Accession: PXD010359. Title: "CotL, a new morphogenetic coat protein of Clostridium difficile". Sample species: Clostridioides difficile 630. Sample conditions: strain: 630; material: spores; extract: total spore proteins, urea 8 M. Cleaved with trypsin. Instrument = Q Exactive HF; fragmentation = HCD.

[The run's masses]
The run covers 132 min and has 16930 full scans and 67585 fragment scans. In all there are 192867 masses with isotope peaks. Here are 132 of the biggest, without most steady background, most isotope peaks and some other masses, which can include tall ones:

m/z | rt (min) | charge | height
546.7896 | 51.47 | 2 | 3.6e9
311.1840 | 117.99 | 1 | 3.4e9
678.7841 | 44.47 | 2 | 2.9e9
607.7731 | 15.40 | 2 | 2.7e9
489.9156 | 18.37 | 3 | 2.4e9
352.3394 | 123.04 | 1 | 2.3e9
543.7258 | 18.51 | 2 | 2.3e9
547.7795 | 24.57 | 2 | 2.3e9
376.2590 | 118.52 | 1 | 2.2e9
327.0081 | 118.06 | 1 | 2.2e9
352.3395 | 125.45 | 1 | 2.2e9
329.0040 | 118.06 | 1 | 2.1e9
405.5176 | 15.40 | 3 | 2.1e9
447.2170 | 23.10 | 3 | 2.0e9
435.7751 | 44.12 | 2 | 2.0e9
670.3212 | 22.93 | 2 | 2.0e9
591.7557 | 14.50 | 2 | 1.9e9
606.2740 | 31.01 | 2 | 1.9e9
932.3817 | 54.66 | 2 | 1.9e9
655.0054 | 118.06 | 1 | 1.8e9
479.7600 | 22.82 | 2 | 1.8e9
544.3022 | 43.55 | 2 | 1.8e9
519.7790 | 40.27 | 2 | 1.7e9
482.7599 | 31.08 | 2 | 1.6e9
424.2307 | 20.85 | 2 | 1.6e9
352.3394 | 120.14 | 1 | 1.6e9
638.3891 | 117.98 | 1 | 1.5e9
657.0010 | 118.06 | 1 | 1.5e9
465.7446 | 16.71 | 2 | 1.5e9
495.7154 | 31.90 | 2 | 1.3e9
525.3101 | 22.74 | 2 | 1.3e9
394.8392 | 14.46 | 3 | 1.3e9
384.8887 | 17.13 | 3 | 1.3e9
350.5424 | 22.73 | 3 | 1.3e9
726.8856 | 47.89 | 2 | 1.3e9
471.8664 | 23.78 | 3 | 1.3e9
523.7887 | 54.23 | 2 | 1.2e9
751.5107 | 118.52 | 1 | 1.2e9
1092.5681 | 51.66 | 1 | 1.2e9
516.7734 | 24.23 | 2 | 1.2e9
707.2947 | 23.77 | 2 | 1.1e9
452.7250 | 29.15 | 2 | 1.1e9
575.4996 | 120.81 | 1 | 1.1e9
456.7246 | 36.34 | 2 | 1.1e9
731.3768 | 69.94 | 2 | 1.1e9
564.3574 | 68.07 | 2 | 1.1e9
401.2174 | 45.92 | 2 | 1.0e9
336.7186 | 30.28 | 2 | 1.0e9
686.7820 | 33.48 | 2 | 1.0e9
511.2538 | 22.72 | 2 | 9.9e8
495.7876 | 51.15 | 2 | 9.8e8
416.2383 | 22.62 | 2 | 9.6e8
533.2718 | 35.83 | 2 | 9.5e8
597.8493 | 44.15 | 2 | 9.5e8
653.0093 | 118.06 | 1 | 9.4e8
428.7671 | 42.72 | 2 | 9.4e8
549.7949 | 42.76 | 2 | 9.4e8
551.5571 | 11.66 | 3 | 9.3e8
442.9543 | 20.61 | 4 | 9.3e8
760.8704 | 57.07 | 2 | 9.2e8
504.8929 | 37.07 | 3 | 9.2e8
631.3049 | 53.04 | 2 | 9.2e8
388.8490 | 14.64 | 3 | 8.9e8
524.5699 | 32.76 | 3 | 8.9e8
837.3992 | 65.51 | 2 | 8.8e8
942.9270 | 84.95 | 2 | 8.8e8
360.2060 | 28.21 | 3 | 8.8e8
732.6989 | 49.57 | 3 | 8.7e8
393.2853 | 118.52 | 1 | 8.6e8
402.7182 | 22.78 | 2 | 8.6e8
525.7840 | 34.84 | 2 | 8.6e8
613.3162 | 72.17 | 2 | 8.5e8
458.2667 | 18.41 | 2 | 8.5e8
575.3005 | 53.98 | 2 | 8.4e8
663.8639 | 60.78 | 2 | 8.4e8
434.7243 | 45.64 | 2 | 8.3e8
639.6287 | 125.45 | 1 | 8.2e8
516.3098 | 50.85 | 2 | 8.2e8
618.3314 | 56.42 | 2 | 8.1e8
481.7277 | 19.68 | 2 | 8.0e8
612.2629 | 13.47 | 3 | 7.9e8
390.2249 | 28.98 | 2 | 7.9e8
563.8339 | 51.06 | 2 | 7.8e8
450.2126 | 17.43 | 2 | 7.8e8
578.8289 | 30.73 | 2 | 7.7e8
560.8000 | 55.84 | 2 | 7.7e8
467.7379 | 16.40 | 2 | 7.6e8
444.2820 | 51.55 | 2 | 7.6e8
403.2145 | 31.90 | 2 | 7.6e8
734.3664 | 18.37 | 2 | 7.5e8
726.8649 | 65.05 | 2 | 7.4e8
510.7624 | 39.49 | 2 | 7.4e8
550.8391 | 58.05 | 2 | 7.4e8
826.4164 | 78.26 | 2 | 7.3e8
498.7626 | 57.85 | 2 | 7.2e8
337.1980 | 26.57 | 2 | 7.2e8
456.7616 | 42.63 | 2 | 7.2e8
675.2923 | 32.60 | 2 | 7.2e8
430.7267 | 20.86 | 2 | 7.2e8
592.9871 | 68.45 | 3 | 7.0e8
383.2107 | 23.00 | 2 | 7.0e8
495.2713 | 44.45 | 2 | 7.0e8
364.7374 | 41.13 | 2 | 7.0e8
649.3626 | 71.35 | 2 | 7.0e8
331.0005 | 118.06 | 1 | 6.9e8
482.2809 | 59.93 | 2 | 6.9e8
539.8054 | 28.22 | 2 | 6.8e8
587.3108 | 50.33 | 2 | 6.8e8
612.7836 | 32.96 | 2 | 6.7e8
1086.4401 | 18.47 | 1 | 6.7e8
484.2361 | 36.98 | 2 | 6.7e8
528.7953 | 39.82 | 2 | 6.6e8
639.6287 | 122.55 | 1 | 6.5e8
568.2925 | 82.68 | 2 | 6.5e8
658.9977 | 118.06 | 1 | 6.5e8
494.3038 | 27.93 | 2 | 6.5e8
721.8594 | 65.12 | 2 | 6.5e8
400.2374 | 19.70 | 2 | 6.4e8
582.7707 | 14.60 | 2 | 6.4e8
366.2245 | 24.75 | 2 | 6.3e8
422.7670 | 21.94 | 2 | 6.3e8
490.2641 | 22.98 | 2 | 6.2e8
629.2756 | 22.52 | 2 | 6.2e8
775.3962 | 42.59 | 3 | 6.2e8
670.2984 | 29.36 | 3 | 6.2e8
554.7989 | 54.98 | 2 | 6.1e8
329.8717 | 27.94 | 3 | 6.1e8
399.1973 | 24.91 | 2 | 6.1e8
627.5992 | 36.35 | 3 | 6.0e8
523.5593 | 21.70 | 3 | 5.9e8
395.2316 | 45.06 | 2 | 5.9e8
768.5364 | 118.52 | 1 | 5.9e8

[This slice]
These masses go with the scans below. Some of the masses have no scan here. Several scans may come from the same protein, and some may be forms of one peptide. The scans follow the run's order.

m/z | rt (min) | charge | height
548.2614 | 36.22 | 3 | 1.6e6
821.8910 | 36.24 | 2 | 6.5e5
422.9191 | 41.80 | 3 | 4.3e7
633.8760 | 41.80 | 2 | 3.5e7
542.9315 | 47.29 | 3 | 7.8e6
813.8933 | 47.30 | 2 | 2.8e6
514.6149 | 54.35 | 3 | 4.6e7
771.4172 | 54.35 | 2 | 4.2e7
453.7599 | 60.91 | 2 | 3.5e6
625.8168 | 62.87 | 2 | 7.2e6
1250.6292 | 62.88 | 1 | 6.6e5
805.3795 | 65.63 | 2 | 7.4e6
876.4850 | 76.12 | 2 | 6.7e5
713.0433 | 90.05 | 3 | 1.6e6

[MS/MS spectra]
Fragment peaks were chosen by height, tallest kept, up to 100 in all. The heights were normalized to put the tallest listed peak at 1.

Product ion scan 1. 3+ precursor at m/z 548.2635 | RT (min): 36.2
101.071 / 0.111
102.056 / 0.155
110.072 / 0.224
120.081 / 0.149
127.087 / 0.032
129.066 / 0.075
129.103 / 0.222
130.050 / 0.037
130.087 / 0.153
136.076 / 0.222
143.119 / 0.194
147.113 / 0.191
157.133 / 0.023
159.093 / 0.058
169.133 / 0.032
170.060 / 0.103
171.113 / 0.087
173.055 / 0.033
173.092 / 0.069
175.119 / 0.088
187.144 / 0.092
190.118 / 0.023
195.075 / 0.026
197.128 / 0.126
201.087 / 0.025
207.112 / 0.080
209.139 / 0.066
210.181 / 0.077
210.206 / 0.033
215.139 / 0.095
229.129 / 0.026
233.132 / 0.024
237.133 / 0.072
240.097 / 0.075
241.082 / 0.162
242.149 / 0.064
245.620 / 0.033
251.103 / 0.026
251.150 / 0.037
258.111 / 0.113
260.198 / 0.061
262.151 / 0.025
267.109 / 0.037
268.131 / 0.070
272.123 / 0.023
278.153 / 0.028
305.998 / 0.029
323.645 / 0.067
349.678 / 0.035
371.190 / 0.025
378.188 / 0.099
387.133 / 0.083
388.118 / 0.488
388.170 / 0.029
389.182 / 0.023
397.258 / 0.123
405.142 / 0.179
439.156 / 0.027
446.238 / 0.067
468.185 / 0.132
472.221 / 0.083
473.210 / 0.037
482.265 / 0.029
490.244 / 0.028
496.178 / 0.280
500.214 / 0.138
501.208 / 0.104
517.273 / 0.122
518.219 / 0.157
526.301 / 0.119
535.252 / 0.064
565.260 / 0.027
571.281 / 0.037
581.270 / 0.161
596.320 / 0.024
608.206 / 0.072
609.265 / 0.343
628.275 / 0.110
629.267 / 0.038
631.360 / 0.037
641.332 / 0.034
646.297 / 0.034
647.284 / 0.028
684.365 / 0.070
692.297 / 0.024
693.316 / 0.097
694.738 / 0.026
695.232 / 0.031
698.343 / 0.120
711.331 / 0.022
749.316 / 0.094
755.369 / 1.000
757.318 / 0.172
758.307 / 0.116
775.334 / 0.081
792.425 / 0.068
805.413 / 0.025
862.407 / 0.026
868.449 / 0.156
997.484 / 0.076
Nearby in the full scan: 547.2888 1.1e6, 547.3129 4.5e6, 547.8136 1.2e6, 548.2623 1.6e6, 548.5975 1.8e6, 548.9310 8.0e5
Candidates:
- QEM[+15.9949]LQEIGGDEHIK - 99%
Source protein: Glycine reductase complex component B subunits alpha and beta (Selenoprotein PB alpha/beta) (grdE, Q185M5)
Peak identities: 101.071 a1, 102.056 imm E, 110.072 imm H, 129.103 y1-H2O, 130.087 y1-NH3, 143.119 internal IG-CO, 147.113 y1, 171.113 internal IG, 173.055 internal GD, 240.097 b2-H2O, 241.082 b2-NH3, 242.149 internal LQ, 251.150 internal HI, 258.111 b2, 260.198 y2, 267.109 internal EH, 349.678 y6^2, 371.190 internal LQE, 378.188 y7^2, 387.133 b3-H2O, 388.118 b3-NH3, 397.258 y3, 405.142 b3, 439.156 internal GDEH, 490.244 y9-H2O^2, 500.214 b4-H2O, 501.208 b4-NH3, 518.219 b4, 526.301 y4, 628.275 b5-H2O, 629.267 b5-NH3, 641.332 y5, 646.297 b5, 692.297 b12^2, 698.343 y6, 711.331 b6-CH4SO, 755.369 y7, 757.318 b6-H2O, 758.307 b6-NH3, 775.334 b6, 868.449 y8, 997.484 y9

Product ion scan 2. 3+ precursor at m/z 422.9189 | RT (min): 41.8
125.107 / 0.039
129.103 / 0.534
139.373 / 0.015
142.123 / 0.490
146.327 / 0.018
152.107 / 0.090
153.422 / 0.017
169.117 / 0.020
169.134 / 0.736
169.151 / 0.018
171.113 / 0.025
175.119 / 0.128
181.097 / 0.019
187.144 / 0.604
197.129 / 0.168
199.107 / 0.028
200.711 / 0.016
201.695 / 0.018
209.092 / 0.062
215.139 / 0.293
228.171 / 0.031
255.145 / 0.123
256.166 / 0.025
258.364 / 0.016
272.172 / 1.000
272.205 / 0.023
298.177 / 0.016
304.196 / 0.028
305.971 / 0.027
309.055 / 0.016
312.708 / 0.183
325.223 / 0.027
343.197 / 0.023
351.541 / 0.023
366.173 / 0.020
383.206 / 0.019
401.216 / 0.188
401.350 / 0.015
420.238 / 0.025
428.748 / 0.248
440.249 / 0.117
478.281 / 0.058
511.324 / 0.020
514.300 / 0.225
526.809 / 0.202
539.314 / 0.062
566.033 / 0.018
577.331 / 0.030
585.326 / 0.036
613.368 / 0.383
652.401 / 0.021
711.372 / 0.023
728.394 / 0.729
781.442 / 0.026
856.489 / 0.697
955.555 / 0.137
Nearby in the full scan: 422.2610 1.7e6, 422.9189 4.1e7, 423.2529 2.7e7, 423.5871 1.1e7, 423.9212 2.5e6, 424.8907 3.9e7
Candidates:
- ITPVKDVIEPR - 99%
Source protein: Glycine reductase complex component B subunits alpha and beta (Selenoprotein PB alpha/beta) (grdE, Q185M5)
Peak identities: 171.113 internal TP-CO, 175.119 y1, 181.097 internal TP-H2O, 187.144 a2, 197.129 b2-H2O, 199.107 internal TP, 215.139 b2, 228.171 internal VK, 255.145 y2-NH3, 272.172 y2, 298.177 internal TPV, 325.223 internal PVK, 343.197 internal VKD, 351.541 y9^3, 383.206 y3-H2O, 401.216 y3, 420.238 y7-NH3^2, 428.748 y7^2, 440.249 internal PVKD, 478.281 y8^2, 514.300 y4, 526.809 y9^2, 577.331 y10^2, 613.368 y5, 652.401 internal PVKDVI, 711.372 y6-NH3, 728.394 y6, 856.489 y7, 955.555 y8

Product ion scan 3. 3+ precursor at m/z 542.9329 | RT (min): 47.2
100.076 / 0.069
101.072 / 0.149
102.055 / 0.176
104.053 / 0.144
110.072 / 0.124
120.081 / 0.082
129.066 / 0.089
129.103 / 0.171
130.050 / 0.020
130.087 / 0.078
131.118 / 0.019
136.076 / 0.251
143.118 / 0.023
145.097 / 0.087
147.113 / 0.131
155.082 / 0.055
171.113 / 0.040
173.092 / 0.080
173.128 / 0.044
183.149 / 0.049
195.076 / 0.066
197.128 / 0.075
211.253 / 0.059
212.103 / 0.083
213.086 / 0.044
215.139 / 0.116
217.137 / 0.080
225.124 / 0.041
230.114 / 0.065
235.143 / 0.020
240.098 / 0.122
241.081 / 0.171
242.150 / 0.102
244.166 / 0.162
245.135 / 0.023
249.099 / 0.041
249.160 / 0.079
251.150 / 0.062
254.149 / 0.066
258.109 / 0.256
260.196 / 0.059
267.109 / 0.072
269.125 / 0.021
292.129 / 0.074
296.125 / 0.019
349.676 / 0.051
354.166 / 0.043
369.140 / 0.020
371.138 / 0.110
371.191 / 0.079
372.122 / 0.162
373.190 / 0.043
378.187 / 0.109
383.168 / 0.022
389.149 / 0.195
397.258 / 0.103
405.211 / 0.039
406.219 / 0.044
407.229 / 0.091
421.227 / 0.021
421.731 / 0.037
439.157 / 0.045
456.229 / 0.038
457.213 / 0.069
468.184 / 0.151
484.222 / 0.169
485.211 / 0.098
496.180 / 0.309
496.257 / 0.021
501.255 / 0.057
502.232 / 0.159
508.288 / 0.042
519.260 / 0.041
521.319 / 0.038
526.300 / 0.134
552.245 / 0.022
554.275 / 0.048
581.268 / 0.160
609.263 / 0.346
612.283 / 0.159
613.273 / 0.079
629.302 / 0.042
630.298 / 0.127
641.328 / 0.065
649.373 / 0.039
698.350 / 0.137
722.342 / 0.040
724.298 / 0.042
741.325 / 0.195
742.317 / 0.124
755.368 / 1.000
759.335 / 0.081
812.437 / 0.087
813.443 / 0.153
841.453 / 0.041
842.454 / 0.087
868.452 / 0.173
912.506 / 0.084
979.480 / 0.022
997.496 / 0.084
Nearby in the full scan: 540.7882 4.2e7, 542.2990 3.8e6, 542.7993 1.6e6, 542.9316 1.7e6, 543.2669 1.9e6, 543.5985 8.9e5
Against scan 1, the neutral mass is about 15.99 Da lighter. Shared peaks include scan 1's y4, y5, y6, y6^2, y7, y7^2, y8 and y9. Shifted by that mass: that scan's b3 to 389.149, b4 to 502.232, b5 to 630.298, b6 to 759.335.
Candidates:
- QEMLQEIGGDEHIK - 99%
Source protein: Glycine reductase complex component B subunits alpha and beta (Selenoprotein PB alpha/beta) (grdE, Q185M5)
Peak identities: 101.072 a1, 102.055 imm E, 104.053 imm M, 110.072 imm H, 129.103 y1-H2O, 130.087 y1-NH3, 143.118 internal IG-CO, 147.113 y1, 171.113 internal IG, 230.114 a2, 240.098 b2-H2O, 241.081 b2-NH3, 242.150 internal LQ, 249.099 internal EH-H2O, 251.150 internal HI, 258.109 b2, 260.196 y2, 267.109 internal EH, 349.676 y6^2, 371.138 b3-H2O, 371.191 internal LQE, 372.122 b3-NH3, 373.190 internal MLQ, 378.187 y7^2, 389.149 b3, 397.258 y3, 439.157 internal GDEH, 484.222 b4-H2O, 485.211 b4-NH3, 502.232 b4, 508.288 y4-H2O, 526.300 y4, 554.275 y10-H2O^2, 612.283 b5-H2O, 613.273 b5-NH3, 630.298 b5, 641.328 y5, 698.350 y6, 741.325 b6-H2O, 742.317 b6-NH3, 755.368 y7, 759.335 b6, 868.452 y8, 979.480 y9-H2O, 997.496 y9

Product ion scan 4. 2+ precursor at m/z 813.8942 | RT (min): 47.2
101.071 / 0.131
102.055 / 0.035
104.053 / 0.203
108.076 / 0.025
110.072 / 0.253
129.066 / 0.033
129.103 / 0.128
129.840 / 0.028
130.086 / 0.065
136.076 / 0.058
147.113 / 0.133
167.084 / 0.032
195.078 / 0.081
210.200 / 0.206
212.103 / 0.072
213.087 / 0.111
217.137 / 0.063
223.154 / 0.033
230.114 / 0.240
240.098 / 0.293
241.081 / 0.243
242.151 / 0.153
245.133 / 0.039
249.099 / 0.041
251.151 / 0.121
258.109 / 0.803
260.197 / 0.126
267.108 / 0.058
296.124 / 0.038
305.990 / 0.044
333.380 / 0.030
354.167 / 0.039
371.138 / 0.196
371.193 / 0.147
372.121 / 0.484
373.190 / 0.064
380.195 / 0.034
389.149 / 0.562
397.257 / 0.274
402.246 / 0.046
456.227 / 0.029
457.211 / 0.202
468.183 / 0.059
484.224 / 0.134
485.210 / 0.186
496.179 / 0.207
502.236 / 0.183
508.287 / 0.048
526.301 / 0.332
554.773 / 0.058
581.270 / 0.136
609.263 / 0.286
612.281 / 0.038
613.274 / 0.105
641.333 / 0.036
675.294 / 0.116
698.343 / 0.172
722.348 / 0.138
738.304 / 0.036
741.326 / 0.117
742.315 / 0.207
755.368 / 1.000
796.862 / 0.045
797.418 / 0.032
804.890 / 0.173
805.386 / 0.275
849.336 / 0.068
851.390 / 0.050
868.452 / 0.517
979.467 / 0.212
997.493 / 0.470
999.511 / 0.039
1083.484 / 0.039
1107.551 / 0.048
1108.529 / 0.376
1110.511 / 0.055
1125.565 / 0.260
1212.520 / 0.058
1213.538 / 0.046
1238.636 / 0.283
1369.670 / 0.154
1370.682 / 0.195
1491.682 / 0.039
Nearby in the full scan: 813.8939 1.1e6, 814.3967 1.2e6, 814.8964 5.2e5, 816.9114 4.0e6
The same neutral mass as scan 3, at another charge and at about the same time. Recurring here: scan 3's y2, y3, y4, y5, y6, y7, y8 and y9.
Candidates:
- QEMLQEIGGDEHIK - 99%
Source protein: Glycine reductase complex component B subunits alpha and beta (Selenoprotein PB alpha/beta) (grdE, Q185M5)
Peak identities: 101.071 a1, 102.055 imm E, 104.053 imm M, 110.072 imm H, 129.103 y1-H2O, 130.086 y1-NH3, 147.113 y1, 217.137 internal ML-CO, 223.154 internal HI-CO, 230.114 a2, 240.098 b2-H2O, 241.081 b2-NH3, 242.151 internal LQ, 245.133 internal ML, 249.099 internal EH-H2O, 251.151 internal HI, 258.109 b2, 260.197 y2, 267.108 internal EH, 371.138 b3-H2O, 371.193 internal LQE, 372.121 b3-NH3, 373.190 internal MLQ, 380.195 internal EHI, 389.149 b3, 397.257 y3, 484.224 b4-H2O, 485.210 b4-NH3, 502.236 b4, 508.287 y4-H2O, 526.301 y4, 554.773 y10-NH3^2, 612.281 b5-H2O, 641.333 y5, 675.294 b12-H2O^2, 698.343 y6, 741.326 b6-H2O, 742.315 b6-NH3, 755.368 y7, 804.890 parent-H2O^2, 805.386 parent-NH3^2, 868.452 y8, 997.493 y9, 1083.484 b10-H2O, 1107.551 y10-H2O, 1108.529 y10-NH3, 1125.565 y10, 1212.520 b11-H2O, 1238.636 y11, 1369.670 y12, 1370.682 y12 iso1

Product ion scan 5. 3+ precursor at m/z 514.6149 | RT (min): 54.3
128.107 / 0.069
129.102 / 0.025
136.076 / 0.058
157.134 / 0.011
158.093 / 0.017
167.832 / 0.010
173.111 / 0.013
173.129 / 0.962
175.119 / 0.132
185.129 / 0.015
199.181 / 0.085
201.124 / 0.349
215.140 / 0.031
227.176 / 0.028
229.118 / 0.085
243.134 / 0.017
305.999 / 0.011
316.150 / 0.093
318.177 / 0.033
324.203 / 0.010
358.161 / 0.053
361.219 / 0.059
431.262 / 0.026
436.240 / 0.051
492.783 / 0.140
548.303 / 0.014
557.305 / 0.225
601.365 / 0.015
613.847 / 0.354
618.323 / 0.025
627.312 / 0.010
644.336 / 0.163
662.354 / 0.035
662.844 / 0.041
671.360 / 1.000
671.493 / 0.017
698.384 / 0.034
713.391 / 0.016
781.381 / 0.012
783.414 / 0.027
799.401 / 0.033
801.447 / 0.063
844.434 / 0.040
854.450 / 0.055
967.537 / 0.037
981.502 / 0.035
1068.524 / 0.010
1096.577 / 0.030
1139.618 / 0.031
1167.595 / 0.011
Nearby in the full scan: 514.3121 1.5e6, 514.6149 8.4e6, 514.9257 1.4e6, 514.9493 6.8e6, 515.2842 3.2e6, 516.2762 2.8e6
Candidates:
- SIDIELARPGESVR - 99%
Source protein: Glycine reductase complex component B subunits alpha and beta (Selenoprotein PB alpha/beta) (grdE, Q185M5)
Peak identities: 157.134 internal LA-CO, 158.093 y1-NH3, 173.129 a2, 175.119 y1, 185.129 internal LA, 201.124 b2, 215.140 internal IE-CO, 229.118 internal ID, 243.134 internal IE, 316.150 b3, 358.161 internal DIE, 361.219 y3, 436.240 y8^2, 492.783 y9^2, 548.303 y10-H2O^2, 557.305 y10^2, 613.847 y11^2, 627.312 y6-NH3, 644.336 y6, 662.354 y12-H2O^2, 662.844 y12-NH3^2, 671.360 b6, 783.414 y7-NH3, 854.450 y8-NH3, 967.537 y9-NH3, 1096.577 y10-NH3

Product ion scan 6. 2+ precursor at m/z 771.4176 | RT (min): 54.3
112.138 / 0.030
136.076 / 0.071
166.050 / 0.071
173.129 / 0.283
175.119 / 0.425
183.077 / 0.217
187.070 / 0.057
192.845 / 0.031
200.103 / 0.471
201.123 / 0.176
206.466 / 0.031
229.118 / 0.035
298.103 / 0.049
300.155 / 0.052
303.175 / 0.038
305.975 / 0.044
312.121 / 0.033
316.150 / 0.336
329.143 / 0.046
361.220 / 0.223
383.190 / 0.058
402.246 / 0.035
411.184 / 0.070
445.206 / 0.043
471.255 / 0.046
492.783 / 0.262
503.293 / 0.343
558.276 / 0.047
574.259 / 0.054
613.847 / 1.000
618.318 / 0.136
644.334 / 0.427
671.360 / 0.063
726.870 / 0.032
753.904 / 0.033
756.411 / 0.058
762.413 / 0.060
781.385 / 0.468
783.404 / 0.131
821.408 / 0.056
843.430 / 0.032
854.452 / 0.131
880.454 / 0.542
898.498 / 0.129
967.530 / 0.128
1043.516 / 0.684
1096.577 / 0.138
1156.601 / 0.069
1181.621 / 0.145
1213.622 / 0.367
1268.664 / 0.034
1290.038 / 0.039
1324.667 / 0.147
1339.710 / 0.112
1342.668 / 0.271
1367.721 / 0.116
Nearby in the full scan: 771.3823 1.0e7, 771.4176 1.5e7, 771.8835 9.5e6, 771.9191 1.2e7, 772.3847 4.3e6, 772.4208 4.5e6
The same neutral mass as scan 5, in a different charge state and at about the same time. Shared peaks include scan 5's b2, b3, b6, y1, y3, y6, y9^2 and y11^2.
Candidates:
- SIDIELARPGESVR - 99%
Source protein: Glycine reductase complex component B subunits alpha and beta (Selenoprotein PB alpha/beta) (grdE, Q185M5)
Peak identities: 173.129 a2, 175.119 y1, 187.070 internal GE, 201.123 b2, 229.118 internal ID, 316.150 b3, 361.220 y3, 492.783 y9^2, 558.276 b5, 613.847 y11^2, 644.334 y6, 671.360 b6, 762.413 parent-H2O^2, 783.404 y7-NH3, 854.452 y8-NH3, 898.498 b8, 967.530 y9-NH3, 1096.577 y10-NH3, 1181.621 b11, 1268.664 b12, 1367.721 b13

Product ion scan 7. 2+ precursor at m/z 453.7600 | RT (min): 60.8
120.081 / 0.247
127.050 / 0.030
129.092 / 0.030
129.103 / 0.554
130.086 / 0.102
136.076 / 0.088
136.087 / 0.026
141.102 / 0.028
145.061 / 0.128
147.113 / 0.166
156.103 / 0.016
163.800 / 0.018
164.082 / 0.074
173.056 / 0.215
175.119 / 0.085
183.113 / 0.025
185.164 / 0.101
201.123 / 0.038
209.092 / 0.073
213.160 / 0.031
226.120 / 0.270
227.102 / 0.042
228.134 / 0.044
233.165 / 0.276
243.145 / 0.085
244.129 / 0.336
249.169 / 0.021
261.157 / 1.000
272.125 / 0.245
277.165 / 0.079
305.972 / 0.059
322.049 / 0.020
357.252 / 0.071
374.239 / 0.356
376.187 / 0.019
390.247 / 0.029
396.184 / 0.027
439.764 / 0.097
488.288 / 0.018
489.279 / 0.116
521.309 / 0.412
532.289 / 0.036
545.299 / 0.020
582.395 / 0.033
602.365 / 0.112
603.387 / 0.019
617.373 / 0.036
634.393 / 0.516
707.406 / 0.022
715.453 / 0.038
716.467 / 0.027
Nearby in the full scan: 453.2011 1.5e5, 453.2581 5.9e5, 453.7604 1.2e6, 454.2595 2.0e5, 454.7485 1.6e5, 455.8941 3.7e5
Candidates:
- DGVLFINK as its M+1 isotope - 99%
Source protein: Glycine reductase complex component B subunits alpha and beta (Selenoprotein PB alpha/beta) (grdE, Q185M5)
Peak identities: 120.081 imm F, 129.103 y1-H2O, 130.086 y1-NH3, 145.061 a2, 147.113 y1, 173.056 b2, 185.164 internal VL-CO, 213.160 internal VL, 228.134 internal IN, 243.145 y2-H2O, 244.129 a3, 261.157 y2, 272.125 b3, 374.239 y3, 488.288 internal LFIN, 521.309 y4, 617.373 y5-NH3, 634.393 y5

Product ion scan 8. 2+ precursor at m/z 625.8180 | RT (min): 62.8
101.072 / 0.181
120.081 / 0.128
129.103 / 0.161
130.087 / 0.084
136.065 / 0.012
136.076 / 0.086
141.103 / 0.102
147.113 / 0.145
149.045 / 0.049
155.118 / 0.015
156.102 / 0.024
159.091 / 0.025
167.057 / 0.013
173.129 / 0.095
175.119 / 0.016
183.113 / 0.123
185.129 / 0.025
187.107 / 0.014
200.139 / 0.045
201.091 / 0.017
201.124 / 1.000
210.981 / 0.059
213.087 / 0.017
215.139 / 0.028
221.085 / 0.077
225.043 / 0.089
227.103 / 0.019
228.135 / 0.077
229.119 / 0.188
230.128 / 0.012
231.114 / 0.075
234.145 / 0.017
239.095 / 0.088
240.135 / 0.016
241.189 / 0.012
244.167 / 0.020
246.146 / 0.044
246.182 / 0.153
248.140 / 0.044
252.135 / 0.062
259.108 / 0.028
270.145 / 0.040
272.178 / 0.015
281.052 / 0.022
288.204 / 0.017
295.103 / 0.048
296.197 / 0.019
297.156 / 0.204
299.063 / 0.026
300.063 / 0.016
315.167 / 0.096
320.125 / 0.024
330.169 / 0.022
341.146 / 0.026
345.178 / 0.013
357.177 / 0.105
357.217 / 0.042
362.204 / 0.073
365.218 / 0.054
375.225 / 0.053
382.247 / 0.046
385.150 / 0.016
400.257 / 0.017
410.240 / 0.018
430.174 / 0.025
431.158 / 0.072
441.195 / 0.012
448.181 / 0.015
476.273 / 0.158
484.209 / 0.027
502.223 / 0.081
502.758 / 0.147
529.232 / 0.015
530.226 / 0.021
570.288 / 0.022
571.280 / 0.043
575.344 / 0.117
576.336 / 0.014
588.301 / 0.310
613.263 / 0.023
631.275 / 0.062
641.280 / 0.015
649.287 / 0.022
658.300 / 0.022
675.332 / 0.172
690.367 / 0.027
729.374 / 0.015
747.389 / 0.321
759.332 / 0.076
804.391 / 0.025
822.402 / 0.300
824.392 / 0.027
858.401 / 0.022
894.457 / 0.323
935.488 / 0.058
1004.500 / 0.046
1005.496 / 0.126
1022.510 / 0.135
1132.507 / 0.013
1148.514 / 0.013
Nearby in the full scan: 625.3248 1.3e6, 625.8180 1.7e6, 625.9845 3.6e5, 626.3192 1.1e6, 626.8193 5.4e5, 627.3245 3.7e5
Candidates:
- DIQFGDVTEVK - 99%
Source protein: Glycine reductase complex component B subunits alpha and beta (Selenoprotein PB alpha/beta) (grdE, Q185M5)
Peak identities: 101.072 imm Q, 120.081 imm F, 129.103 y1-H2O, 130.087 y1-NH3, 147.113 y1, 201.124 a2, 229.119 b2, 246.182 y2, 320.125 internal FGD, 330.169 internal VTE, 357.177 b3, 357.217 y3-H2O, 375.225 y3, 448.181 internal QFGD, 476.273 y4, 502.758 y9-H2O^2, 575.344 y5, 690.367 y6, 729.374 y7-H2O, 747.389 y7, 858.401 b8-H2O, 894.457 y8, 1004.500 y9-H2O, 1005.496 y9-NH3, 1022.510 y9

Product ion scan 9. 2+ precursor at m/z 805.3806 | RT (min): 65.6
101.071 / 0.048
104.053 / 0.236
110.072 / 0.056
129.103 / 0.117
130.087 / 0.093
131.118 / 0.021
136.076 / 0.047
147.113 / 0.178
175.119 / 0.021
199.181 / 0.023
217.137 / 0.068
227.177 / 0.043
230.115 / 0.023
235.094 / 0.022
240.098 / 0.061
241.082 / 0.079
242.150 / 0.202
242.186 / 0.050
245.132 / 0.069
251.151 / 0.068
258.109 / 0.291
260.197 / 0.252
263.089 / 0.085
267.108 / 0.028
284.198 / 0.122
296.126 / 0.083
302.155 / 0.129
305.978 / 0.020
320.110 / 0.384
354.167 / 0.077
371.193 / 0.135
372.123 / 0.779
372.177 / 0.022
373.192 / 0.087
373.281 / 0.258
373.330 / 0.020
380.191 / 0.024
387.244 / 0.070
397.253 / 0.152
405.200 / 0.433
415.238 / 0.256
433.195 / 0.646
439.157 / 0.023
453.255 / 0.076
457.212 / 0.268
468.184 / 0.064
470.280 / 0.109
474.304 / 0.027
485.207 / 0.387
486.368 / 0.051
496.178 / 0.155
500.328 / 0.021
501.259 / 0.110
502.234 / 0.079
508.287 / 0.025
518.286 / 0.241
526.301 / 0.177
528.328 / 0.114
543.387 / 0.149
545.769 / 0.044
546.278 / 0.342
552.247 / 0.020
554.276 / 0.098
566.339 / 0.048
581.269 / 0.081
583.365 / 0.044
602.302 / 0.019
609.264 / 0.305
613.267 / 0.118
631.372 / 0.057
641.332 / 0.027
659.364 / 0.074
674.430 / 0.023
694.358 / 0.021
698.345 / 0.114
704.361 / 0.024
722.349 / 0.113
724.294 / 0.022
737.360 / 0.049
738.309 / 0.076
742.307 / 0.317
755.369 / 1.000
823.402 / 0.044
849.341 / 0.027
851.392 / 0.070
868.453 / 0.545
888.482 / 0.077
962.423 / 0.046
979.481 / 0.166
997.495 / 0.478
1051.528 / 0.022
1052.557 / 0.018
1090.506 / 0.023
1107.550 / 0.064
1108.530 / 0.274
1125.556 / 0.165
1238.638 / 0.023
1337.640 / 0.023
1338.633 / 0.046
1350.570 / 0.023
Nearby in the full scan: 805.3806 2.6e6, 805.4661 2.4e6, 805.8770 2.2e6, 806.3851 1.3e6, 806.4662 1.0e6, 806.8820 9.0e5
Relative to scan 4, this peptide measures about 17.03 Da lighter. Recurring here: that scan's y4, y5, y6, y7, y8, y9, y10 and y11. Moved by the same mass: scan 4's b2 to 241.082, b3 to 372.123, b4 to 485.207.
Candidates:
- [-17.0265]-QEMLQEIGGDEHIK - 99%
Source protein: Glycine reductase complex component B subunits alpha and beta (Selenoprotein PB alpha/beta) (grdE, Q185M5)
Peak identities: 101.071 imm Q, 104.053 imm M, 110.072 imm H, 129.103 y1-H2O, 130.087 y1-NH3, 147.113 y1, 217.137 internal ML-CO, 230.115 internal QE-CO, 240.098 internal QE-H2O, 241.082 b2, 242.150 internal LQ, 242.186 y2-H2O, 245.132 internal ML, 251.151 internal HI, 258.109 internal QE, 260.197 y2, 267.108 internal EH, 371.193 internal LQE, 372.123 b3, 373.192 internal MLQ, 380.191 internal EHI, 397.253 y3, 439.157 internal GDEH, 457.212 a4, 468.184 b4-NH3, 485.207 b4, 502.234 internal EMLQ, 508.287 y4-H2O, 526.301 y4, 554.276 y10-H2O^2, 613.267 b5, 641.332 y5, 698.345 y6, 724.294 b6-H2O, 737.360 y7-H2O, 742.307 b6, 755.369 y7, 868.453 y8, 979.481 y9-H2O, 997.495 y9, 1107.550 y10-H2O, 1108.530 y10-NH3, 1125.556 y10, 1238.638 y11, 1350.570 b12

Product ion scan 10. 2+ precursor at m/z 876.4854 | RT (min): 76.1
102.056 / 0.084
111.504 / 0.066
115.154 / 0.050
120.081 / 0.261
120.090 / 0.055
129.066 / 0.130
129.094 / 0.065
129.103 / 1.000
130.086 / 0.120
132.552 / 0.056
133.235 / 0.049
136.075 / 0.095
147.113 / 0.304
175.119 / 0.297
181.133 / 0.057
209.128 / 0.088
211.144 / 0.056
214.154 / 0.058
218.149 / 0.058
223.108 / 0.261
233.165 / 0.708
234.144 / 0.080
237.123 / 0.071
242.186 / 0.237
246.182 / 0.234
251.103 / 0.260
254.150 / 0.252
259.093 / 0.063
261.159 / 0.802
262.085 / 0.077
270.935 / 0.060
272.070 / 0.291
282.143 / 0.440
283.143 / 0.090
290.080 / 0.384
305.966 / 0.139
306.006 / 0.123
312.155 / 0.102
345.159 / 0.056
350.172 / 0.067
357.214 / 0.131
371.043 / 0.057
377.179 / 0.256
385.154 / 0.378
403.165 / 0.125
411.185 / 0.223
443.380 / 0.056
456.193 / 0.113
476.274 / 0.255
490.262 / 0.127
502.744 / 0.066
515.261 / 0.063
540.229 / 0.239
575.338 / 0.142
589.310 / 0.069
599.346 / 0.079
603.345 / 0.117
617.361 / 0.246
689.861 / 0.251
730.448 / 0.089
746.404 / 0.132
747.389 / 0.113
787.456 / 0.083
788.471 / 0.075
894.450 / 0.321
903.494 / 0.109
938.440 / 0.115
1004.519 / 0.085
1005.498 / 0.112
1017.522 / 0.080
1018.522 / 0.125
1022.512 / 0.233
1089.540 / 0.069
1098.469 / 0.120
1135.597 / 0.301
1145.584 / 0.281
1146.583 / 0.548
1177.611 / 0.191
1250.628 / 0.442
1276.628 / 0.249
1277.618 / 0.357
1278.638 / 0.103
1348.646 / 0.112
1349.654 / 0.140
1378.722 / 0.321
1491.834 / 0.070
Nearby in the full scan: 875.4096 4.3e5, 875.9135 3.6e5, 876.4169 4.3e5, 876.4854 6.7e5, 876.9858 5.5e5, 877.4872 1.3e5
Compared with scan 8, this peptide measures about 501.33 Da heavier. The peaks in common include that scan's y1, y2, y4, y5, y7, y8 and y9. Moved by the same mass: that scan's b2 to 730.448 (b6 here).
Candidates:
- IFIKDIQFGDVTEVK - 99%
Source protein: Glycine reductase complex component B subunits alpha and beta (Selenoprotein PB alpha/beta) (grdE, Q185M5)
Peak identities: 102.056 imm E, 120.081 imm F, 129.103 y1-H2O, 130.086 y1-NH3, 147.113 y1, 233.165 a2, 246.182 y2, 261.159 b2, 357.214 y3-H2O, 476.274 y4, 575.338 y5, 589.310 b10^2, 599.346 b5-H2O, 617.361 b5, 689.861 y12^2, 730.448 b6, 746.404 y13^2, 747.389 y7, 894.450 y8, 1004.519 y9-H2O, 1005.498 y9-NH3, 1022.512 y9, 1135.597 y10, 1177.611 b10, 1250.628 y11, 1378.722 y12

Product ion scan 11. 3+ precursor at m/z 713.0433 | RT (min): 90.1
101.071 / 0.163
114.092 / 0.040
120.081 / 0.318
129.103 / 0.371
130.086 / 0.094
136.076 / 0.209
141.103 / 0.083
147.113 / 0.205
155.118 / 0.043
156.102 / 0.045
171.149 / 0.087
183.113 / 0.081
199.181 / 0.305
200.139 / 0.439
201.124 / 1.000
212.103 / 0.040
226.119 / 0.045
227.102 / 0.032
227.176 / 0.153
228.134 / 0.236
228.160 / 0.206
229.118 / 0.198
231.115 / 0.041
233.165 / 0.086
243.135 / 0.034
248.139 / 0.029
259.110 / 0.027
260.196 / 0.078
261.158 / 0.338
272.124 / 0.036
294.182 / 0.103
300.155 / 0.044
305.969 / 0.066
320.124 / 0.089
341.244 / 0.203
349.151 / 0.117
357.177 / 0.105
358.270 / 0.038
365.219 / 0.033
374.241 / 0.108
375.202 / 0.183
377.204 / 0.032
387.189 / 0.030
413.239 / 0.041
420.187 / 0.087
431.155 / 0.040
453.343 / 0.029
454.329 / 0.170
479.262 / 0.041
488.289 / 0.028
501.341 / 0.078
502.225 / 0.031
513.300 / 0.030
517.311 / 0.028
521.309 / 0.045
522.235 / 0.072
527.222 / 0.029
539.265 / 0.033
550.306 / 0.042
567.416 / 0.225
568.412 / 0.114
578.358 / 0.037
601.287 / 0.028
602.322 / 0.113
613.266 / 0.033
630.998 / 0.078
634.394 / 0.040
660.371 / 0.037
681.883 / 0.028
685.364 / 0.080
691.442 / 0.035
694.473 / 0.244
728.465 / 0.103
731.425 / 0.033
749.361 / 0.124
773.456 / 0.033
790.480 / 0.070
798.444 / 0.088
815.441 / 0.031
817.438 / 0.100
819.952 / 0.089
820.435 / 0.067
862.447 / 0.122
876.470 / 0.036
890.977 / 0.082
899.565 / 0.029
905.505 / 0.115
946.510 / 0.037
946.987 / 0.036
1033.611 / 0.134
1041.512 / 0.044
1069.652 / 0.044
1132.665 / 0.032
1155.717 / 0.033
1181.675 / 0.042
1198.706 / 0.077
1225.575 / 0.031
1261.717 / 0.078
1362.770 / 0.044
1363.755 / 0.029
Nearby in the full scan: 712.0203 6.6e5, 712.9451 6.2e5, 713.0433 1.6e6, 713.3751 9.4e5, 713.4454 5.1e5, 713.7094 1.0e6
Compared with scan 8, this peptide measures about 886.49 Da heavier. The peaks in common include scan 8's b2, b3 and y1. Shifted by that mass: scan 8's y2 to 1132.665 (y10 here), y3 to 1261.717 (y11 here), y4 to 1362.770 (y12 here).
Candidates:
- DIQFGDVTEVKDGVLFINK - 99%
Source protein: Glycine reductase complex component B subunits alpha and beta (Selenoprotein PB alpha/beta) (grdE, Q185M5)
Peak identities: 101.071 imm Q, 120.081 imm F, 129.103 y1-H2O, 130.086 y1-NH3, 147.113 y1, 201.124 a2, 229.118 b2, 261.158 y2, 272.124 internal GDV, 320.124 internal FGD, 357.177 b3, 374.241 y3, 375.202 internal FIN, 488.289 internal LFIN, 517.311 y9^2, 521.309 y4, 634.394 y5, 681.883 y12^2, 731.425 y13^2, 773.456 y7-NH3, 790.480 y7, 817.438 y15^2, 890.977 y16^2, 905.505 y8, 946.510 y17-NH3^2, 1033.611 y9, 1132.665 y10, 1261.717 y11, 1362.770 y12

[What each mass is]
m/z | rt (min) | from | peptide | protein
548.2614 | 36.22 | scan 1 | QEM[+15.9949]LQEIGGDEHIK | grdE
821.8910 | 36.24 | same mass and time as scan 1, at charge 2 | QEM[+15.9949]LQEIGGDEHIK | grdE
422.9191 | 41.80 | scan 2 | ITPVKDVIEPR | grdE
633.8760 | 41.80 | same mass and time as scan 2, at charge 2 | ITPVKDVIEPR | grdE
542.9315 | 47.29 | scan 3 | QEMLQEIGGDEHIK | grdE
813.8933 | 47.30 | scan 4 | QEMLQEIGGDEHIK | grdE
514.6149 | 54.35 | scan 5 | SIDIELARPGESVR | grdE
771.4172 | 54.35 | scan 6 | SIDIELARPGESVR | grdE
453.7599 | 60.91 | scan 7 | DGVLFINK as its M+1 isotope | grdE
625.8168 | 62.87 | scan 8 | DIQFGDVTEVK | grdE
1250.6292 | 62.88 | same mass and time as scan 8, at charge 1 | DIQFGDVTEVK | grdE
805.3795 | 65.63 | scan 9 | [-17.0265]-QEMLQEIGGDEHIK | grdE
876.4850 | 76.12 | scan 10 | IFIKDIQFGDVTEVK | grdE
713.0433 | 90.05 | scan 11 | DIQFGDVTEVKDGVLFINK | grdE

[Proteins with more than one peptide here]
- Scans 1, 2, 3, 4, 5, 6, 7, 8, 9, 10 and 11: 7 peptides of Glycine reductase complex component B subunits alpha and beta (Selenoprotein PB alpha/beta) (grdE, Q185M5). These scans cover residues 8-69 of its 428 residues.